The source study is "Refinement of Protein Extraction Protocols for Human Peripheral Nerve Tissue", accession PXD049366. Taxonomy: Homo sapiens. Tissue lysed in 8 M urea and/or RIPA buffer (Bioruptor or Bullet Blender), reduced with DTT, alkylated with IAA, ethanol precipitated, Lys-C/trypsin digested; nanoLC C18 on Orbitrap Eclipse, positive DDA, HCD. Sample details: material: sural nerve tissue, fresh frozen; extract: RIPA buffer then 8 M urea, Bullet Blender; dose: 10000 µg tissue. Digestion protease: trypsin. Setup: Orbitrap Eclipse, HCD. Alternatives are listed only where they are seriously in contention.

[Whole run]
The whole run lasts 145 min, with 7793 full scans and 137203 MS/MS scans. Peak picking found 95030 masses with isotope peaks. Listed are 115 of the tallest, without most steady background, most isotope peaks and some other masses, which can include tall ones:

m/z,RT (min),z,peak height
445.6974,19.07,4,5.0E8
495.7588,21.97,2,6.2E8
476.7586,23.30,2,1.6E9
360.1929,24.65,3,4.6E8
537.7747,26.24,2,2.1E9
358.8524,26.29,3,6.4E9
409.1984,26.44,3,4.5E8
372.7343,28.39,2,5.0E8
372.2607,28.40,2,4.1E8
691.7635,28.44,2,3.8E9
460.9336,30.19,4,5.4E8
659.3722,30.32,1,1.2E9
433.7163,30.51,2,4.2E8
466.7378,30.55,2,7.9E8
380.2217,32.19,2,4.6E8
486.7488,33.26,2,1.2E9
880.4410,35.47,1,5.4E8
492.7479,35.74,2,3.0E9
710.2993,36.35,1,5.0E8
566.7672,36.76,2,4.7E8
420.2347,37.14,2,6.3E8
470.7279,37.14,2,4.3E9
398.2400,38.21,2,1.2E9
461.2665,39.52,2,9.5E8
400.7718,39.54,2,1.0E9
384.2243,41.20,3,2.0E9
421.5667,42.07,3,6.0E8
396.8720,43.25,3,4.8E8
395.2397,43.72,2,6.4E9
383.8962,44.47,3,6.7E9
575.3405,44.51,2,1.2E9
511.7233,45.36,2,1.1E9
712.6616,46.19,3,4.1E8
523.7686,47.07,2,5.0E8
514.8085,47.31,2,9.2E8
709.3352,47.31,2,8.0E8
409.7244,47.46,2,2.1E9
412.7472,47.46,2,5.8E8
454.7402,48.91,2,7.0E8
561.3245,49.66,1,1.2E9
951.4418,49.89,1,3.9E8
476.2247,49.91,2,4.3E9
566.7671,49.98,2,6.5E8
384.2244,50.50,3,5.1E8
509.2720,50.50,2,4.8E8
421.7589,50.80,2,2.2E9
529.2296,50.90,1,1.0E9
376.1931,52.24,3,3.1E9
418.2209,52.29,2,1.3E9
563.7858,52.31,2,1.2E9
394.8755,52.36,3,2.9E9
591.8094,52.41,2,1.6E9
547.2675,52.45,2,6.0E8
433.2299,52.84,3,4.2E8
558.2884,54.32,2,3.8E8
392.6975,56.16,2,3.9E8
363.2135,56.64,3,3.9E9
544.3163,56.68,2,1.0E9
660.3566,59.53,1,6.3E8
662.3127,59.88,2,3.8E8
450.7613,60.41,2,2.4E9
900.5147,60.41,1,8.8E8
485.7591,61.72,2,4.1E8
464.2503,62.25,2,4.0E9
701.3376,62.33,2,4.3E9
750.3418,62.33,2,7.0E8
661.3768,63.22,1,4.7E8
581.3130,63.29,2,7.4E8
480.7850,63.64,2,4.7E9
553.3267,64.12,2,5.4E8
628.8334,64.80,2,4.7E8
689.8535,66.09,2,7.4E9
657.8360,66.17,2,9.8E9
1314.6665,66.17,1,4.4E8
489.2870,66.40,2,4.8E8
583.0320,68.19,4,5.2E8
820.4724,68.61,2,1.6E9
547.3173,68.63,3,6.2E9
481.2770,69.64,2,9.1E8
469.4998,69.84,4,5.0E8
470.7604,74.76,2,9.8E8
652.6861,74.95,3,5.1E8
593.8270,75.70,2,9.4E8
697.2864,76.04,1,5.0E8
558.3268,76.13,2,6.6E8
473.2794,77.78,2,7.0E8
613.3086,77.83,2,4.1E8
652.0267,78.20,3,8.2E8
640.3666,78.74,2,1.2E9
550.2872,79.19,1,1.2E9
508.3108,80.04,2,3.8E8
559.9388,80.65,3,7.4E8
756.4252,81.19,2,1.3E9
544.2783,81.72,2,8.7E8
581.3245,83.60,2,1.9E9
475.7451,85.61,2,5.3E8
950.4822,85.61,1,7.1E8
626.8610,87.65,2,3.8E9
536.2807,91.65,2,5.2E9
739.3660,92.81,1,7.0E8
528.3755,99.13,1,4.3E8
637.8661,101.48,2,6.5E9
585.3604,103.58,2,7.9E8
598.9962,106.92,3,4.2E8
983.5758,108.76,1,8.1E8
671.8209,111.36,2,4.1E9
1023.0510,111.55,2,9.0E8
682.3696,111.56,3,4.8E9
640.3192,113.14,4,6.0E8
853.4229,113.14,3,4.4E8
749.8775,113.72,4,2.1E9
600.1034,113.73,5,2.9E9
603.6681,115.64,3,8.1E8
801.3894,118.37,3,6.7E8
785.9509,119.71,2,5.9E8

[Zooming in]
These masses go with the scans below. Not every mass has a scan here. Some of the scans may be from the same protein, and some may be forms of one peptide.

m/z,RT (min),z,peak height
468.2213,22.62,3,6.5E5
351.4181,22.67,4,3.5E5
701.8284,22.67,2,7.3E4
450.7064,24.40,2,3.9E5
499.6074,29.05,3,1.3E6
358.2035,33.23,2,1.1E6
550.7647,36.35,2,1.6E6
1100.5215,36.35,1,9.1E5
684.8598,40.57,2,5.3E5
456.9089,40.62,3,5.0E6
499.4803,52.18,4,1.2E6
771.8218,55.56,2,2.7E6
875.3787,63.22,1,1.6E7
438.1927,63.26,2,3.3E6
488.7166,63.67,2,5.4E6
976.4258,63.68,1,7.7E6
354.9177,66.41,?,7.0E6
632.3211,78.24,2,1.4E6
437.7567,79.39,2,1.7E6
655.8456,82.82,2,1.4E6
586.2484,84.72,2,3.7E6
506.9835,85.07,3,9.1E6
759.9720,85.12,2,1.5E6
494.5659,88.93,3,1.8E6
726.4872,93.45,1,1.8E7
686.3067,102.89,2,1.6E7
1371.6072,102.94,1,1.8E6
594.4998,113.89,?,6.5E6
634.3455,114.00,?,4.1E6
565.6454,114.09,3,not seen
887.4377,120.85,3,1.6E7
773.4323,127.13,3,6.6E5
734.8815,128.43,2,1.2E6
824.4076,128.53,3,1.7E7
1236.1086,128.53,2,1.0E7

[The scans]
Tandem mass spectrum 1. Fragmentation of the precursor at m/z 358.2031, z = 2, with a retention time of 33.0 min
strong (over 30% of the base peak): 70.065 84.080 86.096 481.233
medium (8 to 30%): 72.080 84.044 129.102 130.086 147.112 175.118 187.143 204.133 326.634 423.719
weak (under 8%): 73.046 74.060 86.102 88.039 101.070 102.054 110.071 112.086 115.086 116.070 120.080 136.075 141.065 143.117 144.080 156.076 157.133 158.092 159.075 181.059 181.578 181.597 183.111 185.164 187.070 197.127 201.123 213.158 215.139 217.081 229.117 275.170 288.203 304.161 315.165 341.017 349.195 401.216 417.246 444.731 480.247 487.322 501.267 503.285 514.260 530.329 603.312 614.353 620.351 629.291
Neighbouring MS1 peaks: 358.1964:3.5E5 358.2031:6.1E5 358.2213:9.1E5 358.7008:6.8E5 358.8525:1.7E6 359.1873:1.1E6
Peaks accounted for: 147.112 [y(1)+], 501.267 [y(5)+], 614.353 [y(6)+], 215.139 [b(2)+], 129.102 [y(1)-H2O+], 130.086 [y(1)-NH3+], 201.123 [y(2)-NH3+], 197.127 [b(2)-H2O+], 480.247 [b(5)-H2O+], 74.060 [a(1)+], 187.143 [a(2)+], 349.195 [precursor-H2O++], 70.065 [imm P], 84.044 [imm E-H2O], 84.080 [imm K-NH3], 86.096 [imm L/I], 102.054 [imm E]
Proposed sequence: TLGPEAK (0.75)
From: RAC-alpha serine/threonine-protein kinase (AKT1, P31749), if the peptide is right

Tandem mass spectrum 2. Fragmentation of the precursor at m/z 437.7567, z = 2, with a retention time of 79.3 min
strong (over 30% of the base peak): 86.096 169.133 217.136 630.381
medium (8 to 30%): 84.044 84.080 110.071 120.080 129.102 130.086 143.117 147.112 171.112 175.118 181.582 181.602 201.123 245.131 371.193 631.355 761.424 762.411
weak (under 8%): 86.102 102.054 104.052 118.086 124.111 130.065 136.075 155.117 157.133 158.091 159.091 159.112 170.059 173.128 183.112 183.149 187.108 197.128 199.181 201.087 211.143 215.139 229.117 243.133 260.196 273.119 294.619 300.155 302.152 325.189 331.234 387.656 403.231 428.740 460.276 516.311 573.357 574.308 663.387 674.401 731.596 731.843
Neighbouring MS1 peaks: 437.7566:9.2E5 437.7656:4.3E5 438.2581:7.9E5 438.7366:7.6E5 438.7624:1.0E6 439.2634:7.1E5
Peaks accounted for: 147.112 [y(1)+], 260.196 [y(2)+], 331.234 [y(3)+], 460.276 [y(4)+], 573.357 [y(5)+], 630.381 [y(6)+], 761.424 [y(7)+], 245.131 [b(2)+], 302.152 [b(3)+], 129.102 [y(1)-H2O+], 130.086 [y(1)-NH3+], 217.136 [a(2)+], 143.117 [int GL-CO], 171.112 [int GL], 201.087 [int EA], 215.139 [int LE-CO], 243.133 [int LE], 300.155 [int GLE], 371.193 [int GLEA], 84.044 [imm E-H2O], 84.080 [imm K-NH3], 86.096 [imm L/I], 102.054 [imm E], 104.052 [imm M]
Proposed sequence: LMGLEALK (0.99)
From: T-complex protein 1 subunit epsilon (CCT5, P48643)

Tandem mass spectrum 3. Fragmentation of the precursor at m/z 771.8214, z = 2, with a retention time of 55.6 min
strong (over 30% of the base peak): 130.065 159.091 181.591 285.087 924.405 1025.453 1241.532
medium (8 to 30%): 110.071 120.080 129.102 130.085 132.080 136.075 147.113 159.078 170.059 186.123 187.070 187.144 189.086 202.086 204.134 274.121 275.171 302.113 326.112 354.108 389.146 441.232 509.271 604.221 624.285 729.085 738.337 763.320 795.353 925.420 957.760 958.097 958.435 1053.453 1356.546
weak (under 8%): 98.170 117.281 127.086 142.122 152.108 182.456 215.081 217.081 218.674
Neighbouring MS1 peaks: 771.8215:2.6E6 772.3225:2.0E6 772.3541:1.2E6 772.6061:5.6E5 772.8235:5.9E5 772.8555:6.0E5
Peaks accounted for: 147.113 [y(1)+], 204.134 [y(2)+], 275.171 [y(3)+], 509.271 [y(5)+], 738.337 [y(7)+], 924.405 [y(9)+], 1025.453 [y(10)+], 1241.532 [y(12)+], 1356.546 [y(13)+], 302.113 [b(2)+], 389.146 [b(3)+], 129.102 [y(1)-H2O+], 130.085 [y(1)-NH3+], 186.123 [y(2)-H2O+], 274.121 [a(2)+], 187.070 [int GE], 189.086 [int SE-CO], 217.081 [int SE], 120.080 [imm F], 159.091 [imm W]
Proposed sequence: WDSETGENDSFAGK (0.99)
From: WD repeat-containing protein 1 (WDR1, O75083)

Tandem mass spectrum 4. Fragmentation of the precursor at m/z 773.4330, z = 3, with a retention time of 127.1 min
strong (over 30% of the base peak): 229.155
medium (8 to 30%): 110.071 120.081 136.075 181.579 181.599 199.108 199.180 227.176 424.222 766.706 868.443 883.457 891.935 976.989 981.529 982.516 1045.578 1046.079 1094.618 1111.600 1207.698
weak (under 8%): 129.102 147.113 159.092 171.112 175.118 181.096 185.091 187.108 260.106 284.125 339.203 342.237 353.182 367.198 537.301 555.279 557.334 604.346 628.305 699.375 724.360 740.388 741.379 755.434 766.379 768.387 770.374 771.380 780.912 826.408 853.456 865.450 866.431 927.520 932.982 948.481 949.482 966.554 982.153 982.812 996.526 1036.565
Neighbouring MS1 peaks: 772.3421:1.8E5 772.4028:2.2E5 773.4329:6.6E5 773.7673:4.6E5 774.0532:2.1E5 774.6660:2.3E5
Peaks accounted for: 229.155 [y(2)+], 342.237 [y(3)+], 557.334 [y(5)+], 927.520 [y(9)+], 1111.600 [y(11)+], 227.176 [b(2)+], 853.456 [b(8)+], 966.554 [b(9)+], 1094.618 [b(10)+], 1207.698 [b(11)+], 996.526 [y(10)-H2O+], 199.180 [a(2)+], 339.203 [int QLP], 555.279 [int PSPTAT]
Proposed sequence: IIPTLEEGLQLPSPTATSQLPL (0.90)
From: Heterogeneous nuclear ribonucleoprotein K (HNRNPK, P61978)

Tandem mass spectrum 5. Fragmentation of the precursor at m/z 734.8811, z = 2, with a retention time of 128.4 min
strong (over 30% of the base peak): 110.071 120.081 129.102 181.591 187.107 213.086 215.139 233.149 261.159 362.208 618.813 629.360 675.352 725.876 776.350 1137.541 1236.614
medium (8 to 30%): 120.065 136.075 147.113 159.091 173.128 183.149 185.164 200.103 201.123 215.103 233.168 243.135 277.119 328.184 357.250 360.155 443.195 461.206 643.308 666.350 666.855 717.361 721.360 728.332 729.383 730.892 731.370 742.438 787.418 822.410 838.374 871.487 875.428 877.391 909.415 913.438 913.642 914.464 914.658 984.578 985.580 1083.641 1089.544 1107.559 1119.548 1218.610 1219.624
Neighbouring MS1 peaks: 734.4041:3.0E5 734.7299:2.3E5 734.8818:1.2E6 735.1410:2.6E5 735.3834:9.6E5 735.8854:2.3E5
Peaks accounted for: 120.065 [y(1)+], 233.149 [y(2)+], 1107.559 [y(10)+], 261.159 [b(2)+], 362.208 [b(3)+], 721.360 [b(6)+], 822.410 [b(7)+], 1137.541 [b(10)+], 1236.614 [b(11)+], 215.139 [y(2)-H2O+], 629.360 [y(6)-H2O+], 1089.544 [y(10)-H2O+], 1119.548 [b(10)-H2O+], 1218.610 [b(11)-H2O+], 233.168 [a(2)+], 725.876 [precursor-H2O++], 328.184 [int LDV], 360.155 [int PDF], 461.206 [int TPDF], 120.081 [imm F], 1219.624 [b(11)-H2O+ iso1]
Proposed sequence: FLTPDFTSLDVLT (0.99)
From: Dipeptidyl peptidase 3 (DPP3, Q9NY33)

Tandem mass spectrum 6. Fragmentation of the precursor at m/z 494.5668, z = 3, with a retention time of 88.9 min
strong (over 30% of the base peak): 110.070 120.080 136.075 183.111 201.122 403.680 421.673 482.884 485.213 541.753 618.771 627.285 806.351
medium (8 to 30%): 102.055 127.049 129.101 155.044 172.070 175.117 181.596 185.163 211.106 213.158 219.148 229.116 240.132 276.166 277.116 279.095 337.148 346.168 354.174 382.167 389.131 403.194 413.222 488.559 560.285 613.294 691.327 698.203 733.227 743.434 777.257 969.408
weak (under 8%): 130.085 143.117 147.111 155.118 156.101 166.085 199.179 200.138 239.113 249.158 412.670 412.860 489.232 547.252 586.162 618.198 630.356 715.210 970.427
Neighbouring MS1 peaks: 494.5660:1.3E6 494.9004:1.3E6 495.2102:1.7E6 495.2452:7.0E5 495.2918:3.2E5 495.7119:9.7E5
Peaks accounted for: 175.117 [y(1)+], 276.166 [y(2)+], 413.222 [y(3)+], 560.285 [y(4)+], 691.327 [y(5)+], 346.168 [y(5)++], 806.351 [y(6)+], 403.680 [y(6)++], 969.408 [y(7)+], 485.213 [y(7)++], 541.753 [y(8)++], 627.285 [y(10)++], 229.116 [b(2)+], 618.771 [y(10)-NH3++], 211.106 [b(2)-H2O+], 382.167 [b(4)-H2O+], 102.055 [a(1)+], 201.122 [a(2)+], 488.559 [precursor-H2O+++], 172.070 [int GN], 239.113 [int HT], 279.095 [int YD], 110.070 [imm H], 120.080 [imm F], 136.075 [imm Y]
Proposed sequence: EVGNLYDMFHTR (0.99)
From: Deoxynucleoside triphosphate triphosphohydrolase SAMHD1 (SAMHD1, Q9Y3Z3)

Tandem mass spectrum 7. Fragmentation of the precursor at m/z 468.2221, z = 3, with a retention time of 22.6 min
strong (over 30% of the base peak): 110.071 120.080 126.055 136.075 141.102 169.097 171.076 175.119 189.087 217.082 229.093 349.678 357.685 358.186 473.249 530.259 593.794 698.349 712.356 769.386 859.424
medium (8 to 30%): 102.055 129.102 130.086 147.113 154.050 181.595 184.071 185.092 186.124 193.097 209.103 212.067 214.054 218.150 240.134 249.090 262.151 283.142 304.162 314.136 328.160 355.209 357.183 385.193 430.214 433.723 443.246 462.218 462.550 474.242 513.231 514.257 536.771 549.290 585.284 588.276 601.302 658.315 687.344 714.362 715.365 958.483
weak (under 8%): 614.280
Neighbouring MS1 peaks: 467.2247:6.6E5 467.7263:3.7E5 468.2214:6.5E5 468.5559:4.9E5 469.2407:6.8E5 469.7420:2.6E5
Peaks accounted for: 147.113 [y(1)+], 218.150 [y(2)+], 355.209 [y(3)+], 549.290 [y(5)+], 712.356 [y(6)+], 859.424 [y(7)+], 430.214 [y(7)++], 958.483 [y(8)+], 536.771 [y(9)++], 593.794 [y(10)++], 658.315 [y(11)++], 217.082 [b(2)+], 129.102 [y(1)-H2O+], 130.086 [y(1)-NH3+], 585.284 [y(10)-NH3++], 189.087 [a(2)+], 462.218 [precursor-H2O+++], 462.550 [precursor-NH3+++], 328.160 [int NNV], 102.055 [imm E], 110.071 [imm H], 120.080 [imm F], 136.075 [imm Y]
Proposed sequence: SENNVFYGHHAK (0.99)
From: WD repeat-containing protein 1 (WDR1, O75083)

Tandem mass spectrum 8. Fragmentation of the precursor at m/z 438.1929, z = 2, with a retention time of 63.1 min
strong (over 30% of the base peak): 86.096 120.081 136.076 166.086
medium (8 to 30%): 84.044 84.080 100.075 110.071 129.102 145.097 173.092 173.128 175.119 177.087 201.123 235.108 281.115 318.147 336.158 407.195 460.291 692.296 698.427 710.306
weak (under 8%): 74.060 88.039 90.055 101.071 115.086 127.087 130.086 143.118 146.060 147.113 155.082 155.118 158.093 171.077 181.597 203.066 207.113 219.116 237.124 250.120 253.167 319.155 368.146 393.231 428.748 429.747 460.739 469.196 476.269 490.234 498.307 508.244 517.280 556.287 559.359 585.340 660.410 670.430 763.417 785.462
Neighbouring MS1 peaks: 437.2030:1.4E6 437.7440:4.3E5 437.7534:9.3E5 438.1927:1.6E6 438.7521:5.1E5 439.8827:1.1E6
Peaks accounted for: 166.086 [y(1)+], 281.115 [y(2)+], 368.146 [y(3)+], 469.196 [y(4)+], 173.092 [b(2)+], 336.158 [b(3)+], 407.195 [b(4)+], 508.244 [b(5)+], 710.306 [b(7)+], 155.082 [b(2)-H2O+], 318.147 [b(3)-H2O+], 490.234 [b(5)-H2O+], 692.296 [b(7)-H2O+], 145.097 [a(2)+], 203.066 [int SD], 207.113 [int YA-CO], 235.108 [int YA], 74.060 [imm T], 88.039 [imm D], 120.081 [imm F], 136.076 [imm Y]
Proposed sequence: ATYATSDF (0.99)
From: Protease 1 (P15636, Achromobacter lyticus), a common contaminant

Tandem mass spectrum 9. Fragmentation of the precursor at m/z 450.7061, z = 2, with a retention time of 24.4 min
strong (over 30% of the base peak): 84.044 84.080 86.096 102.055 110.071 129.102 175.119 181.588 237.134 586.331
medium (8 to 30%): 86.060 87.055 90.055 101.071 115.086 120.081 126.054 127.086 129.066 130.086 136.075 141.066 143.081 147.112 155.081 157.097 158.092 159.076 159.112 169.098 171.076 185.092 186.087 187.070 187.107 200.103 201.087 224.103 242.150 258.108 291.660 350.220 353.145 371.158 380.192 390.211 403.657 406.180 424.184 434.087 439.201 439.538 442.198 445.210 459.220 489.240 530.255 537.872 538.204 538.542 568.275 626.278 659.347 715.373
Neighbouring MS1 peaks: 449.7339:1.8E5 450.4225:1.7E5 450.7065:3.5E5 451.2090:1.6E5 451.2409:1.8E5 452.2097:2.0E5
Peaks accounted for: 90.055 [y(1)+], 459.220 [y(5)+], 530.255 [y(6)+], 155.081 [b(2)+], 371.158 [b(4)+], 442.198 [b(5)+], 626.278 [b(7)+], 200.103 [y(2)-H2O+], 201.087 [y(2)-NH3+], 258.108 [y(3)-NH3+], 224.103 [b(3)-H2O+], 353.145 [b(4)-H2O+], 424.184 [b(5)-H2O+], 127.086 [a(2)+], 84.044 [imm E-H2O], 101.071 [imm Q], 102.055 [imm E]
Proposed sequence: GPSEAPSGQA (0.99)
From: Dipeptidyl peptidase 3 (DPP3, Q9NY33)

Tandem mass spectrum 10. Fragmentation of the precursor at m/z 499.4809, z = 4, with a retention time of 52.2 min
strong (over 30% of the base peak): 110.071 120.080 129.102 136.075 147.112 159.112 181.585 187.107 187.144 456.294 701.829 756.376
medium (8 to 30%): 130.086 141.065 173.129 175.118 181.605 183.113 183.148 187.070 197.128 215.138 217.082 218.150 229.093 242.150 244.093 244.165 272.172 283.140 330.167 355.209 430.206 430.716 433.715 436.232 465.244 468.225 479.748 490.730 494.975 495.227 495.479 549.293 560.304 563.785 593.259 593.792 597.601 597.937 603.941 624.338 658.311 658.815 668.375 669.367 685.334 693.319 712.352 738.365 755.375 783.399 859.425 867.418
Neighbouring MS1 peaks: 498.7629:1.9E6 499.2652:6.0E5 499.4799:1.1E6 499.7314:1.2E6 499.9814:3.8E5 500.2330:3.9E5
Compared with scan 7, this peptide measures about 592.25 Da heavier. Recurring here: that scan's y(2)+, y(3)+, y(5)+, y(6)+, y(7)+, y(7)++, y(10)++ and y(11)++.
Peaks accounted for: 147.112 [y(1)+], 218.150 [y(2)+], 355.209 [y(3)+], 549.293 [y(5)+], 712.352 [y(6)+], 859.425 [y(7)+], 430.206 [y(7)++], 479.748 [y(8)++], 593.792 [y(10)++], 658.311 [y(11)++], 701.829 [y(12)++], 468.225 [y(12)+++], 187.107 [b(2)+], 593.259 [b(6)+], 129.102 [y(1)-H2O+], 130.086 [y(1)-NH3+], 693.319 [y(12)-NH3++], 159.112 [a(2)+], 494.975 [precursor-H2O++++], 495.227 [precursor-NH3++++], 187.070 [int AD], 217.082 [int SE], 229.093 [int NN], 244.093 [int EN], 110.071 [imm H], 120.080 [imm F], 136.075 [imm Y], 495.479 [precursor-NH3++++ iso1], 658.815 [y(11)++ iso1]
Proposed sequence: SVADGYSENNVFYGHHAK (0.99)
From: WD repeat-containing protein 1 (WDR1, O75083)

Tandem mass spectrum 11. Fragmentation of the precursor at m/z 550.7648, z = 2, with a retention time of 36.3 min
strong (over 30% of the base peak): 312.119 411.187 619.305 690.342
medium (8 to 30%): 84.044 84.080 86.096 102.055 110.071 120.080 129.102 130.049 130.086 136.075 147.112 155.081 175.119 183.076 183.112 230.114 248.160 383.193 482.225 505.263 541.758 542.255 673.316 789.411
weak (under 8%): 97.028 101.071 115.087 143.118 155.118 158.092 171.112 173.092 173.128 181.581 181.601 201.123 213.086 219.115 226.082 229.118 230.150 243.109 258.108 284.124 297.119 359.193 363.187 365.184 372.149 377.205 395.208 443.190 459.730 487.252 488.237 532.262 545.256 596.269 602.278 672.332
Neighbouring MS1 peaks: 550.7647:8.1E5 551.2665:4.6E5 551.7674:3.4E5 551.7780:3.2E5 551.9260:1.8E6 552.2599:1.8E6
Peaks accounted for: 147.112 [y(1)+], 248.160 [y(2)+], 377.205 [y(3)+], 505.263 [y(4)+], 619.305 [y(5)+], 690.342 [y(6)+], 789.411 [y(7)+], 395.208 [y(7)++], 459.730 [y(8)++], 183.076 [b(2)+], 312.119 [b(3)+], 411.187 [b(4)+], 482.225 [b(5)+], 596.269 [b(6)+], 129.102 [y(1)-H2O+], 130.086 [y(1)-NH3+], 230.150 [y(2)-H2O+], 359.193 [y(3)-H2O+], 487.252 [y(4)-H2O+], 488.237 [y(4)-NH3+], 602.278 [y(5)-NH3+], 672.332 [y(6)-H2O+], 673.316 [y(6)-NH3+], 84.044 [a(1)+], 155.081 [a(2)+], 284.124 [a(3)+], 383.193 [a(4)+], 541.758 [precursor-H2O++], 542.255 [precursor-NH3++], 143.118 [int VA-CO], 171.112 [int VA], 201.123 [int EV-CO], 229.118 [int EV], 230.114 [int QE-CO], 243.109 [int NQ], 258.108 [int QE], 372.149 [int NQE], 443.190 [int ANQE], 84.080 [imm K-NH3], 101.071 [imm Q], 102.055 [imm E]
Proposed sequence: [Gln->pyro-Glu]-QAEVANQETK (0.99)
From: Non-histone chromosomal protein HMG-14 (HMGN1, P05114)

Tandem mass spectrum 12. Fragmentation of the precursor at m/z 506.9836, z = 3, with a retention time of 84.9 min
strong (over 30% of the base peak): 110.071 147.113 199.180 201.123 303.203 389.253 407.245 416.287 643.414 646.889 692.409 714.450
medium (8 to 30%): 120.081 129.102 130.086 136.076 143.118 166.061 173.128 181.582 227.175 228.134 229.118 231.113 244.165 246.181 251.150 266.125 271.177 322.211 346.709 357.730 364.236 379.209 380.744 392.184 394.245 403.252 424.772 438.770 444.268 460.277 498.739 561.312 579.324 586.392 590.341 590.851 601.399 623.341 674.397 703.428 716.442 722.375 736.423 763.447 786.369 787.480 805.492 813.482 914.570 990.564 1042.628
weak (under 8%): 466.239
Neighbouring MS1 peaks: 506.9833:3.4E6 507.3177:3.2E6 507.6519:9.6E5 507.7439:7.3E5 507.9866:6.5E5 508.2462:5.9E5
Peaks accounted for: 147.113 [y(1)+], 246.181 [y(2)+], 303.203 [y(3)+], 416.287 [y(4)+], 586.392 [y(6)+], 643.414 [y(7)+], 322.211 [y(7)++], 714.450 [y(8)+], 357.730 [y(8)++], 914.570 [y(10)+], 1042.628 [y(11)+], 590.341 [y(12)++], 646.889 [y(13)++], 703.428 [y(14)++], 227.175 [b(2)+], 692.409 [b(6)+], 346.709 [b(6)++], 805.492 [b(7)+], 403.252 [b(7)++], 438.770 [b(8)++], 129.102 [y(1)-H2O+], 130.086 [y(1)-NH3+], 674.397 [b(6)-H2O+], 787.480 [b(7)-H2O+], 394.245 [b(7)-H2O++], 199.180 [a(2)+], 173.128 [int SL-CO], 201.123 [int SL], 228.134 [int GGI], 251.150 [int IH], 266.125 [int HQ], 364.236 [int LIH], 379.209 [int IHQ], 466.239 [int IHQS], 110.071 [imm H]
Proposed sequence: LLIHQSLAGGIIGVK (0.99)
From: Heterogeneous nuclear ribonucleoprotein K (HNRNPK, P61978)

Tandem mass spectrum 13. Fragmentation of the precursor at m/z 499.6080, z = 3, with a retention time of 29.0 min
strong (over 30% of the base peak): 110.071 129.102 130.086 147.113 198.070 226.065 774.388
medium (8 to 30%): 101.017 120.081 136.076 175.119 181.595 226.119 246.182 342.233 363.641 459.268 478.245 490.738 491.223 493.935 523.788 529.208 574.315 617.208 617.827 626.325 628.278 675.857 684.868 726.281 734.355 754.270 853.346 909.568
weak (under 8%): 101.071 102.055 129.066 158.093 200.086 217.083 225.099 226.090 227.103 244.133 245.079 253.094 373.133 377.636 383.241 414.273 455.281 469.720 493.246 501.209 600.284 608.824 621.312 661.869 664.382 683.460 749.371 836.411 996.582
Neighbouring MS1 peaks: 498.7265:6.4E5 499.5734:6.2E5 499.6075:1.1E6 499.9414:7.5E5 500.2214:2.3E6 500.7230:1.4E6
Peaks accounted for: 147.113 [y(1)+], 246.182 [y(2)+], 414.273 [y(4)+], 683.460 [y(6)+], 342.233 [y(6)++], 909.568 [y(8)+], 455.281 [y(8)++], 996.582 [y(9)+], 684.868 [y(12)++], 244.133 [b(2)+], 626.325 [b(11)++], 675.857 [b(12)++], 129.102 [y(1)-H2O+], 130.086 [y(1)-NH3+], 226.119 [b(2)-H2O+], 227.103 [b(2)-NH3+], 493.935 [precursor-NH3+++], 664.382 [int PELRPA], 101.071 [imm Q], 102.055 [imm E]
Proposed sequence: KDEQSPELRPAVK (0.99)
From: Isoform L-MPZ of Myelin protein P0 (MPZ, P25189-2)

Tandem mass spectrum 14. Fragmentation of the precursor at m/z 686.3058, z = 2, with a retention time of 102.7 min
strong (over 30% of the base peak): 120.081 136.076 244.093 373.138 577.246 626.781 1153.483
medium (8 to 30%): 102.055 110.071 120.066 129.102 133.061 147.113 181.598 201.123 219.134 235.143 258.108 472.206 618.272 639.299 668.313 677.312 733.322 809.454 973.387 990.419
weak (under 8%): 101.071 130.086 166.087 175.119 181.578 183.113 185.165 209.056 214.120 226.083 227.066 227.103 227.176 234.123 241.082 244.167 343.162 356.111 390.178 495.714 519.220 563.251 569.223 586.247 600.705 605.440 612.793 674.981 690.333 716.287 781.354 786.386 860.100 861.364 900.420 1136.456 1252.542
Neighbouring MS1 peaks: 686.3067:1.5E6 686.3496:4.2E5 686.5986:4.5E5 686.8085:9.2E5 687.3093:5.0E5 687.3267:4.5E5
Peaks accounted for: 120.066 [y(1)+], 219.134 [y(2)+], 639.299 [y(5)+], 900.420 [y(7)+], 244.093 [b(2)+], 373.138 [b(3)+], 472.206 [b(4)+], 586.247 [b(5)+], 733.322 [b(6)+], 990.419 [b(8)+], 1153.483 [b(9)+], 1252.542 [b(10)+], 102.055 [y(1)-H2O+], 201.123 [y(2)-H2O+], 226.083 [b(2)-H2O+], 227.066 [b(2)-NH3+], 356.111 [b(3)-NH3+], 569.223 [b(5)-NH3+], 716.287 [b(6)-NH3+], 973.387 [b(8)-NH3+], 1136.456 [b(9)-NH3+], 214.120 [int VN], 258.108 [int QE], 343.162 [int EVN], 390.178 [int NFQ], 519.220 [int NFQE], 101.071 [imm Q], 120.081 [imm F], 136.076 [imm Y]
Proposed sequence: DQEVNFQEYVT (0.99)
From: Protein S100-A6 (S100A6, P06703)

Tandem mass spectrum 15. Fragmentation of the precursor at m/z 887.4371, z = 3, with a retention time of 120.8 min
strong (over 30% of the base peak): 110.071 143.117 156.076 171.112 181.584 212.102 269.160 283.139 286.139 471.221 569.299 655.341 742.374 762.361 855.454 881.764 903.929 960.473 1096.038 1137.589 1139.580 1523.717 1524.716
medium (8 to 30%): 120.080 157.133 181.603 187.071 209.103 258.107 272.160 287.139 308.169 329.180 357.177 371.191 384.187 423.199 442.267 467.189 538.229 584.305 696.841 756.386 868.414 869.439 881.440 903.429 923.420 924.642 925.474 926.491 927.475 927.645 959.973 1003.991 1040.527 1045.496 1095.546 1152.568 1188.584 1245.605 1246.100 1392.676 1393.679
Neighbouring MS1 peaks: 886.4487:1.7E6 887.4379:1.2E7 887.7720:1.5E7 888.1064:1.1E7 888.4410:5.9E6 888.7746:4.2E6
Peaks accounted for: 855.454 [y(7)+], 926.491 [y(8)+], 1188.584 [y(22)++], 1245.605 [y(23)++], 171.112 [b(2)+], 1524.716 [b(15)+], 903.429 [b(18)++], 143.117 [a(2)+], 881.440 [precursor-H2O+++], 881.764 [precursor-NH3+++], 110.071 [imm H], 903.929 [b(18)++ iso1], 1246.100 [y(23)++ iso1]
Proposed sequence: GLNGGVSQVANEM[Oxidation]NHLPAHSQSLQR (0.60)
From: Nuclear body protein SP140-like protein (SP140L, Q9H930), if the peptide is right

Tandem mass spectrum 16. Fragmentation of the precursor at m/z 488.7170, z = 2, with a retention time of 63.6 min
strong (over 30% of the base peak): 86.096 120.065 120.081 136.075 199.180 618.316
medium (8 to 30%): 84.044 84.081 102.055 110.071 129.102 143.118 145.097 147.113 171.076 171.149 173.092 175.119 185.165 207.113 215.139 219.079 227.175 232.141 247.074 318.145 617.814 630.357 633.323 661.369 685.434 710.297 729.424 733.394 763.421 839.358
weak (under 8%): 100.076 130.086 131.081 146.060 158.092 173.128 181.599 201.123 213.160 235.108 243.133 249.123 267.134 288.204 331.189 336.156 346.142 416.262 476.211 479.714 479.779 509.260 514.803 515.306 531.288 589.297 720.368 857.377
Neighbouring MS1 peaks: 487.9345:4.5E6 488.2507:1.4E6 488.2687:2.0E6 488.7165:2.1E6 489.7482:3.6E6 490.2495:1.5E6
Against scan 8, the neutral mass is about 101.05 Da heavier. The peaks in common include that scan's b(2)+, b(3)+ and b(7)+. Shifted by that mass: that scan's y(1)+ to 267.134 (y(2)+ here).
Peaks accounted for: 120.065 [y(1)+], 267.134 [y(2)+], 173.092 [b(2)+], 336.156 [b(3)+], 710.297 [b(7)+], 857.377 [b(8)+], 102.055 [y(1)-H2O+], 249.123 [y(2)-H2O+], 318.145 [b(3)-H2O+], 839.358 [b(8)-H2O+], 145.097 [a(2)+], 479.714 [precursor-H2O++], 120.081 [imm F], 136.075 [imm Y]
Proposed sequence: ATYATSDFT (0.95)
From: Protease 1 (P15636, Achromobacter lyticus), a common contaminant

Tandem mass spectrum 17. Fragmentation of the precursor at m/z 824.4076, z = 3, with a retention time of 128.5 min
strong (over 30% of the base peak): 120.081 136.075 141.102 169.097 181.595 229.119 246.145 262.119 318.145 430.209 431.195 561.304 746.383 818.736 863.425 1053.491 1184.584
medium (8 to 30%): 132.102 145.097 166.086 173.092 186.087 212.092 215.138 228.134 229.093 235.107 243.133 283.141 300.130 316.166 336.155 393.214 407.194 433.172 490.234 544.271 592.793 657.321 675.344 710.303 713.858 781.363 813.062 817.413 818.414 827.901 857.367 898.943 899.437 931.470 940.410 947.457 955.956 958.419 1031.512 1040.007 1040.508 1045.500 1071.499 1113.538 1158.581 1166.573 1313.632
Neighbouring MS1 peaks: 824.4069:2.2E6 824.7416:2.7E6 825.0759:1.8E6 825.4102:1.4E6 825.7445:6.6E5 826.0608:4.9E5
Compared with scan 16, the neutral mass is about 1494.78 Da heavier. The peaks in common include scan 16's b(2)+, b(3)+, b(7)+ and b(8)+.
Peaks accounted for: 132.102 [y(1)+], 246.145 [y(2)+], 393.214 [y(3)+], 561.304 [y(5)+], 675.344 [y(6)+], 746.383 [y(7)+], 817.413 [y(8)+], 931.470 [y(9)+], 1045.500 [y(10)+], 1158.581 [y(11)+], 173.092 [b(2)+], 336.155 [b(3)+], 407.194 [b(4)+], 710.303 [b(7)+], 857.367 [b(8)+], 958.419 [b(9)+], 1071.499 [b(10)+], 1184.584 [b(11)+], 1313.632 [b(12)+], 228.134 [y(2)-H2O+], 229.119 [y(2)-NH3+], 544.271 [y(5)-NH3+], 318.145 [b(3)-H2O+], 490.234 [b(5)-H2O+], 940.410 [b(9)-H2O+], 1053.491 [b(10)-H2O+], 1166.573 [b(11)-H2O+], 145.097 [a(2)+], 818.414 [precursor-H2O+++], 818.736 [precursor-NH3+++], 141.102 [int PA-CO], 169.097 [int PA], 186.087 [int NA], 215.138 [int TL], 229.093 [int NN], 235.107 [int YA], 243.133 [int LE], 262.119 [int FN], 283.141 [int ANP], 300.130 [int NNA], 316.166 [int PAF], 430.209 [int NPAF], 120.081 [imm F], 136.075 [imm Y]
Proposed sequence: ATYATSDFTLLELNNAANPAFNL (0.99)
From: Protease 1 (P15636, Achromobacter lyticus), a common contaminant

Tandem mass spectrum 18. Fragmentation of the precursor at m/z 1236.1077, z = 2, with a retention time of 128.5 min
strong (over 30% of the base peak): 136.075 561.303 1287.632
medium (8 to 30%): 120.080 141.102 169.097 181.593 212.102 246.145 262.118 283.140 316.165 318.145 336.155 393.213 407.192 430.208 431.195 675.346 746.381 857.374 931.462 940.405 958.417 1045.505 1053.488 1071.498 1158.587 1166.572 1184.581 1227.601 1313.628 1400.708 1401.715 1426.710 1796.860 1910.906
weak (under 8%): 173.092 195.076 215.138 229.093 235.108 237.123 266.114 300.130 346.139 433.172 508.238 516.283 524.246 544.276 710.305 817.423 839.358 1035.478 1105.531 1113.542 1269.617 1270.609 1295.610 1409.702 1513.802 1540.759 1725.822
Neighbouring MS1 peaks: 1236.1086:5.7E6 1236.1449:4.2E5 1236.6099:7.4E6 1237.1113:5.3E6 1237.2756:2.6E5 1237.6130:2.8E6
The same neutral mass as scan 17, at another charge and at about the same time. Recurring here: scan 17's y(3)+, y(5)+, y(6)+, y(7)+, y(8)+, y(9)+, y(10)+ and y(11)+.
Peaks accounted for: 246.145 [y(2)+], 393.213 [y(3)+], 561.303 [y(5)+], 675.346 [y(6)+], 746.381 [y(7)+], 817.423 [y(8)+], 931.462 [y(9)+], 1045.505 [y(10)+], 1158.587 [y(11)+], 1287.632 [y(12)+], 1400.708 [y(13)+], 1513.802 [y(14)+], 173.092 [b(2)+], 336.155 [b(3)+], 407.192 [b(4)+], 508.238 [b(5)+], 710.305 [b(7)+], 857.374 [b(8)+], 958.417 [b(9)+], 1071.498 [b(10)+], 1184.581 [b(11)+], 1313.628 [b(12)+], 1426.710 [b(13)+], 1540.759 [b(14)+], 1725.822 [b(16)+], 1796.860 [b(17)+], 1910.906 [b(18)+], 544.276 [y(5)-NH3+], 1269.617 [y(12)-H2O+], 1270.609 [y(12)-NH3+], 318.145 [b(3)-H2O+], 839.358 [b(8)-H2O+], 940.405 [b(9)-H2O+], 1053.488 [b(10)-H2O+], 1166.572 [b(11)-H2O+], 1295.610 [b(12)-H2O+], 1227.601 [precursor-NH3++], 141.102 [int PA-CO], 169.097 [int PA], 212.102 [int NP], 215.138 [int TL], 229.093 [int NN], 235.108 [int YA], 262.118 [int FN], 283.140 [int ANP], 300.130 [int NNA], 316.165 [int PAF], 430.208 [int NPAF], 120.080 [imm F], 136.075 [imm Y], 1401.715 [y(13)+ iso1]
Proposed sequence: ATYATSDFTLLELNNAANPAFNL (0.99)
From: Protease 1 (P15636, Achromobacter lyticus), a common contaminant

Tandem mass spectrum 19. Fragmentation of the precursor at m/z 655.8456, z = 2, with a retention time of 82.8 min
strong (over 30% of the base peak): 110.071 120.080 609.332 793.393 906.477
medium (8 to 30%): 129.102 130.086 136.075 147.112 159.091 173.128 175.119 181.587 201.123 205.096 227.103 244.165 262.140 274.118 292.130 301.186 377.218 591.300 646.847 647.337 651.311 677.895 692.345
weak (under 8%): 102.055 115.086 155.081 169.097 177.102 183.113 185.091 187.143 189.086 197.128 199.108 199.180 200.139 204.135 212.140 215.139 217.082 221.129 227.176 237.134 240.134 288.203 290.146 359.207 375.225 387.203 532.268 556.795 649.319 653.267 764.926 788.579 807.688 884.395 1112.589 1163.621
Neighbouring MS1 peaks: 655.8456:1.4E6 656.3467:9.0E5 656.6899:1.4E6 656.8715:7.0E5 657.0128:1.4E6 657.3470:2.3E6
Peaks accounted for: 147.112 [y(1)+], 262.140 [y(2)+], 375.225 [y(3)+], 591.300 [y(5)+], 692.345 [y(6)+], 793.393 [y(7)+], 906.477 [y(8)+], 1163.621 [y(11)+], 205.096 [b(2)+], 292.130 [b(3)+], 129.102 [y(1)-H2O+], 130.086 [y(1)-NH3+], 274.118 [b(3)-H2O+], 387.203 [b(4)-H2O+], 177.102 [a(2)+], 646.847 [precursor-H2O++], 647.337 [precursor-NH3++], 120.080 [imm F]
Proposed sequence: FGSILTTTDIDK (0.99)
From: Integrin alpha-1 (ITGA1, P56199)

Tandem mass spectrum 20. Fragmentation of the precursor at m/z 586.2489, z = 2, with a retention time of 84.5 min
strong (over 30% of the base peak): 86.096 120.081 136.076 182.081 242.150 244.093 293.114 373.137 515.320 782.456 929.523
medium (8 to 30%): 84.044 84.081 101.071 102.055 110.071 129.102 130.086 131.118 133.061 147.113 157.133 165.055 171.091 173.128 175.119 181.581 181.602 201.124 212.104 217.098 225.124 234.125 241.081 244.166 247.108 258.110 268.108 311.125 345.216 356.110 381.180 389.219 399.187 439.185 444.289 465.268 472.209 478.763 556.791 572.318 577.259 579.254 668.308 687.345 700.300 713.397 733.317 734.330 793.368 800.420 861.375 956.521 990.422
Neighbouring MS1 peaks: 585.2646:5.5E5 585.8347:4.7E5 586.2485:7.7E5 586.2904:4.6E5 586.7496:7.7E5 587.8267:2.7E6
Compared with scan 14, the neutral mass is about 200.11 Da lighter. Shared peaks include that scan's b(2)+, b(3)+, b(4)+, b(6)+ and b(8)+. Moved by the same mass: scan 14's y(5)+ to 439.185 (y(3)+ here), y(7)+ to 700.300 (y(5)+ here).
Peaks accounted for: 182.081 [y(1)+], 311.125 [y(2)+], 439.185 [y(3)+], 700.300 [y(5)+], 244.093 [b(2)+], 373.137 [b(3)+], 472.209 [b(4)+], 733.317 [b(6)+], 861.375 [b(7)+], 990.422 [b(8)+], 293.114 [y(2)-H2O+], 356.110 [b(3)-NH3+], 84.044 [imm E-H2O], 101.071 [imm Q], 102.055 [imm E], 120.081 [imm F], 136.076 [imm Y]
Proposed sequence: DQEVNFQEY (0.99)
From: Protein S100-A6 (S100A6, P06703)

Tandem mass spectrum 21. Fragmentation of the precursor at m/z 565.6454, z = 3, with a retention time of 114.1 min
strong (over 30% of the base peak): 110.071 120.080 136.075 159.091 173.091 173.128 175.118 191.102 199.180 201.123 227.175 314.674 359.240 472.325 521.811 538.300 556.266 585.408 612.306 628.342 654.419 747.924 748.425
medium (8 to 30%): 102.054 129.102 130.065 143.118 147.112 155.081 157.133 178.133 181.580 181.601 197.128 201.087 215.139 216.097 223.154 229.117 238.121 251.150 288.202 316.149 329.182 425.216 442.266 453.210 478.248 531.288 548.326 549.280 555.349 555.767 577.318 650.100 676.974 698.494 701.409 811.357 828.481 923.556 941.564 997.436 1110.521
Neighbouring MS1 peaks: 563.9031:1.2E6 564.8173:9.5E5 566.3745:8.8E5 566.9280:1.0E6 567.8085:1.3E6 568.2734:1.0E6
Peaks accounted for: 175.118 [y(1)+], 288.202 [y(2)+], 359.240 [y(3)+], 472.325 [y(4)+], 585.408 [y(5)+], 698.494 [y(6)+], 747.924 [y(13)++], 201.087 [b(2)+], 811.357 [b(8)+], 997.436 [b(9)+], 1110.521 [b(10)+], 555.767 [b(10)++], 612.306 [b(11)++], 173.091 [a(2)+], 316.149 [int SID], 453.210 [int SIDH], 102.054 [imm E], 110.071 [imm H], 159.091 [imm W], 556.266 [b(10)++ iso1], 748.425 [y(13)++ iso1]
Proposed sequence: AESIDHSAWLLIALR (0.99)
From: Vitamin K-dependent protein S (PROS1, P07225)

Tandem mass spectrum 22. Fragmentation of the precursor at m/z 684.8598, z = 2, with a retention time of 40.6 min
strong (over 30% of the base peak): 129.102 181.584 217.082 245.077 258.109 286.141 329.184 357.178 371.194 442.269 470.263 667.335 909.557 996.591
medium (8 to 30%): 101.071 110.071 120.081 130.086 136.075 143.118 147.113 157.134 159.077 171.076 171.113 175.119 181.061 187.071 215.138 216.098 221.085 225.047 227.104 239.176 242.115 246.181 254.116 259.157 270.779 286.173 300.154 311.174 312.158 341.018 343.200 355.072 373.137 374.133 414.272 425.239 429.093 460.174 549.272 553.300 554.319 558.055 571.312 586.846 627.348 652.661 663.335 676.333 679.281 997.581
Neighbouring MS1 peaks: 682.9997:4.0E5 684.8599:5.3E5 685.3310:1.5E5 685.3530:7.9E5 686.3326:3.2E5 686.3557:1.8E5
Compared with scan 13, this peptide measures about 128.10 Da lighter. Shared peaks include scan 13's y(1)+, y(2)+, y(4)+, y(8)+ and y(9)+.
Peaks accounted for: 147.113 [y(1)+], 246.181 [y(2)+], 414.272 [y(4)+], 909.557 [y(8)+], 996.591 [y(9)+], 627.348 [y(11)++], 245.077 [b(2)+], 373.137 [b(3)+], 460.174 [b(4)+], 129.102 [y(1)-H2O+], 130.086 [y(1)-NH3+], 554.319 [y(10)-NH3++], 217.082 [a(2)+], 101.071 [imm Q]
Proposed sequence: DEQSPELRPAVK (0.99)
From: Isoform L-MPZ of Myelin protein P0 (MPZ, P25189-2)

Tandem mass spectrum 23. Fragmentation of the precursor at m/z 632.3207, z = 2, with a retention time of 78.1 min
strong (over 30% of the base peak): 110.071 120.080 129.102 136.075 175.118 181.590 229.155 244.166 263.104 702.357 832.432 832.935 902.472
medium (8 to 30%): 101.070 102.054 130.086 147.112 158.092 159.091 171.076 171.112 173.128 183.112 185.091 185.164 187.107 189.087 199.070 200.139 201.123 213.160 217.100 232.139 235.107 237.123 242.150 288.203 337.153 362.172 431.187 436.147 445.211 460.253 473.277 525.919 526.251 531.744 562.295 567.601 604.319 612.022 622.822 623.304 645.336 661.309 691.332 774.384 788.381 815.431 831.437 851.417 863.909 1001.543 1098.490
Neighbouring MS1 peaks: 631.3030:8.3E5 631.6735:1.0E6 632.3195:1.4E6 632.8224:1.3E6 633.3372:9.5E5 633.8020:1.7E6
Peaks accounted for: 175.118 [y(1)+], 232.139 [y(2)+], 460.253 [y(4)+], 645.336 [y(6)+], 702.357 [y(7)+], 815.431 [y(8)+], 902.472 [y(9)+], 1001.543 [y(10)+], 263.104 [b(2)+], 362.172 [b(3)+], 562.295 [b(5)+], 158.092 [y(1)-NH3+], 431.187 [b(4)-H2O+], 235.107 [a(2)+], 101.070 [imm Q], 102.054 [imm E], 120.080 [imm F]
Proposed sequence: FDVSIGGQEVGR (0.99)
From: Peptidyl-prolyl cis-trans isomerase H (PPIH, O43447)

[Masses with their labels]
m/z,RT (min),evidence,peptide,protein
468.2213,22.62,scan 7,SENNVFYGHHAK,WDR1
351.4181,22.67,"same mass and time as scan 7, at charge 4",SENNVFYGHHAK,WDR1
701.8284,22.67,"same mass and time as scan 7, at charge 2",SENNVFYGHHAK,WDR1
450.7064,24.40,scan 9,GPSEAPSGQA,DPP3
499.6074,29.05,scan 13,KDEQSPELRPAVK,MPZ
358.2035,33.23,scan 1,TLGPEAK (uncertain),"AKT1, if the peptide is right"
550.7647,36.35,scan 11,[Gln->pyro-Glu]-QAEVANQETK,HMGN1
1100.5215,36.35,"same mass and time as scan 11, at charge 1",[Gln->pyro-Glu]-QAEVANQETK,HMGN1
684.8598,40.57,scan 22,DEQSPELRPAVK,MPZ
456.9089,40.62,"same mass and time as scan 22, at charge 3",DEQSPELRPAVK,MPZ
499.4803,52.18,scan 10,SVADGYSENNVFYGHHAK,WDR1
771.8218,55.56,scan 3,WDSETGENDSFAGK,WDR1
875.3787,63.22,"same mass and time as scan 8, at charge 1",ATYATSDF,"Protease 1 (P15636) of Achromobacter lyticus, a contaminant"
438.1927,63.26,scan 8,ATYATSDF,"Protease 1 (P15636) of Achromobacter lyticus, a contaminant"
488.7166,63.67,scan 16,ATYATSDFT,"Protease 1 (P15636) of Achromobacter lyticus, a contaminant"
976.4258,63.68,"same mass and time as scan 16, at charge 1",ATYATSDFT,"Protease 1 (P15636) of Achromobacter lyticus, a contaminant"
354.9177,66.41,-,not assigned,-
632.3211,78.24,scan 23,FDVSIGGQEVGR,PPIH
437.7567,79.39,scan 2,LMGLEALK,CCT5
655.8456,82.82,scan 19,FGSILTTTDIDK,ITGA1
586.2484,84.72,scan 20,DQEVNFQEY,S100A6
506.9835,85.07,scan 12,LLIHQSLAGGIIGVK,HNRNPK
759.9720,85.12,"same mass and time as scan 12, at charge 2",LLIHQSLAGGIIGVK,HNRNPK
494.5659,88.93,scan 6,EVGNLYDMFHTR,SAMHD1
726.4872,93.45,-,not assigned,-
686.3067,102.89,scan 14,DQEVNFQEYVT,S100A6
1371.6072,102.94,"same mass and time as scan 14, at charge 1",DQEVNFQEYVT,S100A6
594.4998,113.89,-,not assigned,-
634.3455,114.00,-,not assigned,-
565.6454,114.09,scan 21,AESIDHSAWLLIALR,PROS1
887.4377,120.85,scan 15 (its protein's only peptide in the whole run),GLNGGVSQVANEM[Oxidation]NHLPAHSQSLQR (uncertain),"SP140L, if the peptide is right (rests on one peptide)"
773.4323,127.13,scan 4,IIPTLEEGLQLPSPTATSQLPL,HNRNPK
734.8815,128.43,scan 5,FLTPDFTSLDVLT,DPP3
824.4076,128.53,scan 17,ATYATSDFTLLELNNAANPAFNL,"Protease 1 (P15636) of Achromobacter lyticus, a contaminant"
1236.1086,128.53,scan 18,ATYATSDFTLLELNNAANPAFNL,"Protease 1 (P15636) of Achromobacter lyticus, a contaminant"

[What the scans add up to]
- Scans 3, 7 and 10: 3 peptides of WD repeat-containing protein 1 (WDR1, O75083). These scans cover residues 349-362 and 517-534 of its 606 residues.
- Scans 4 and 12: 2 peptides of Heterogeneous nuclear ribonucleoprotein K (HNRNPK, P61978). These scans cover residues 104-125 and 149-163 of its 463 residues.
- Scans 5 and 9: 2 peptides of Dipeptidyl peptidase 3 (DPP3, Q9NY33). These scans cover residues 368-380 and 728-737 of its 737 residues.
- Scans 8, 16, 17 and 18: 3 peptides of Protease 1 (P15636, Achromobacter lyticus), a common contaminant. These scans cover residues 312-334 of its 653 residues.
- Scans 13 and 22: 2 peptides of Isoform L-MPZ of Myelin protein P0 (MPZ, P25189-2). These scans cover residues 278-290 of its 311 residues.
- Scans 14 and 20: 2 peptides of Protein S100-A6 (S100A6, P06703). These scans cover residues 65-75 of its 90 residues.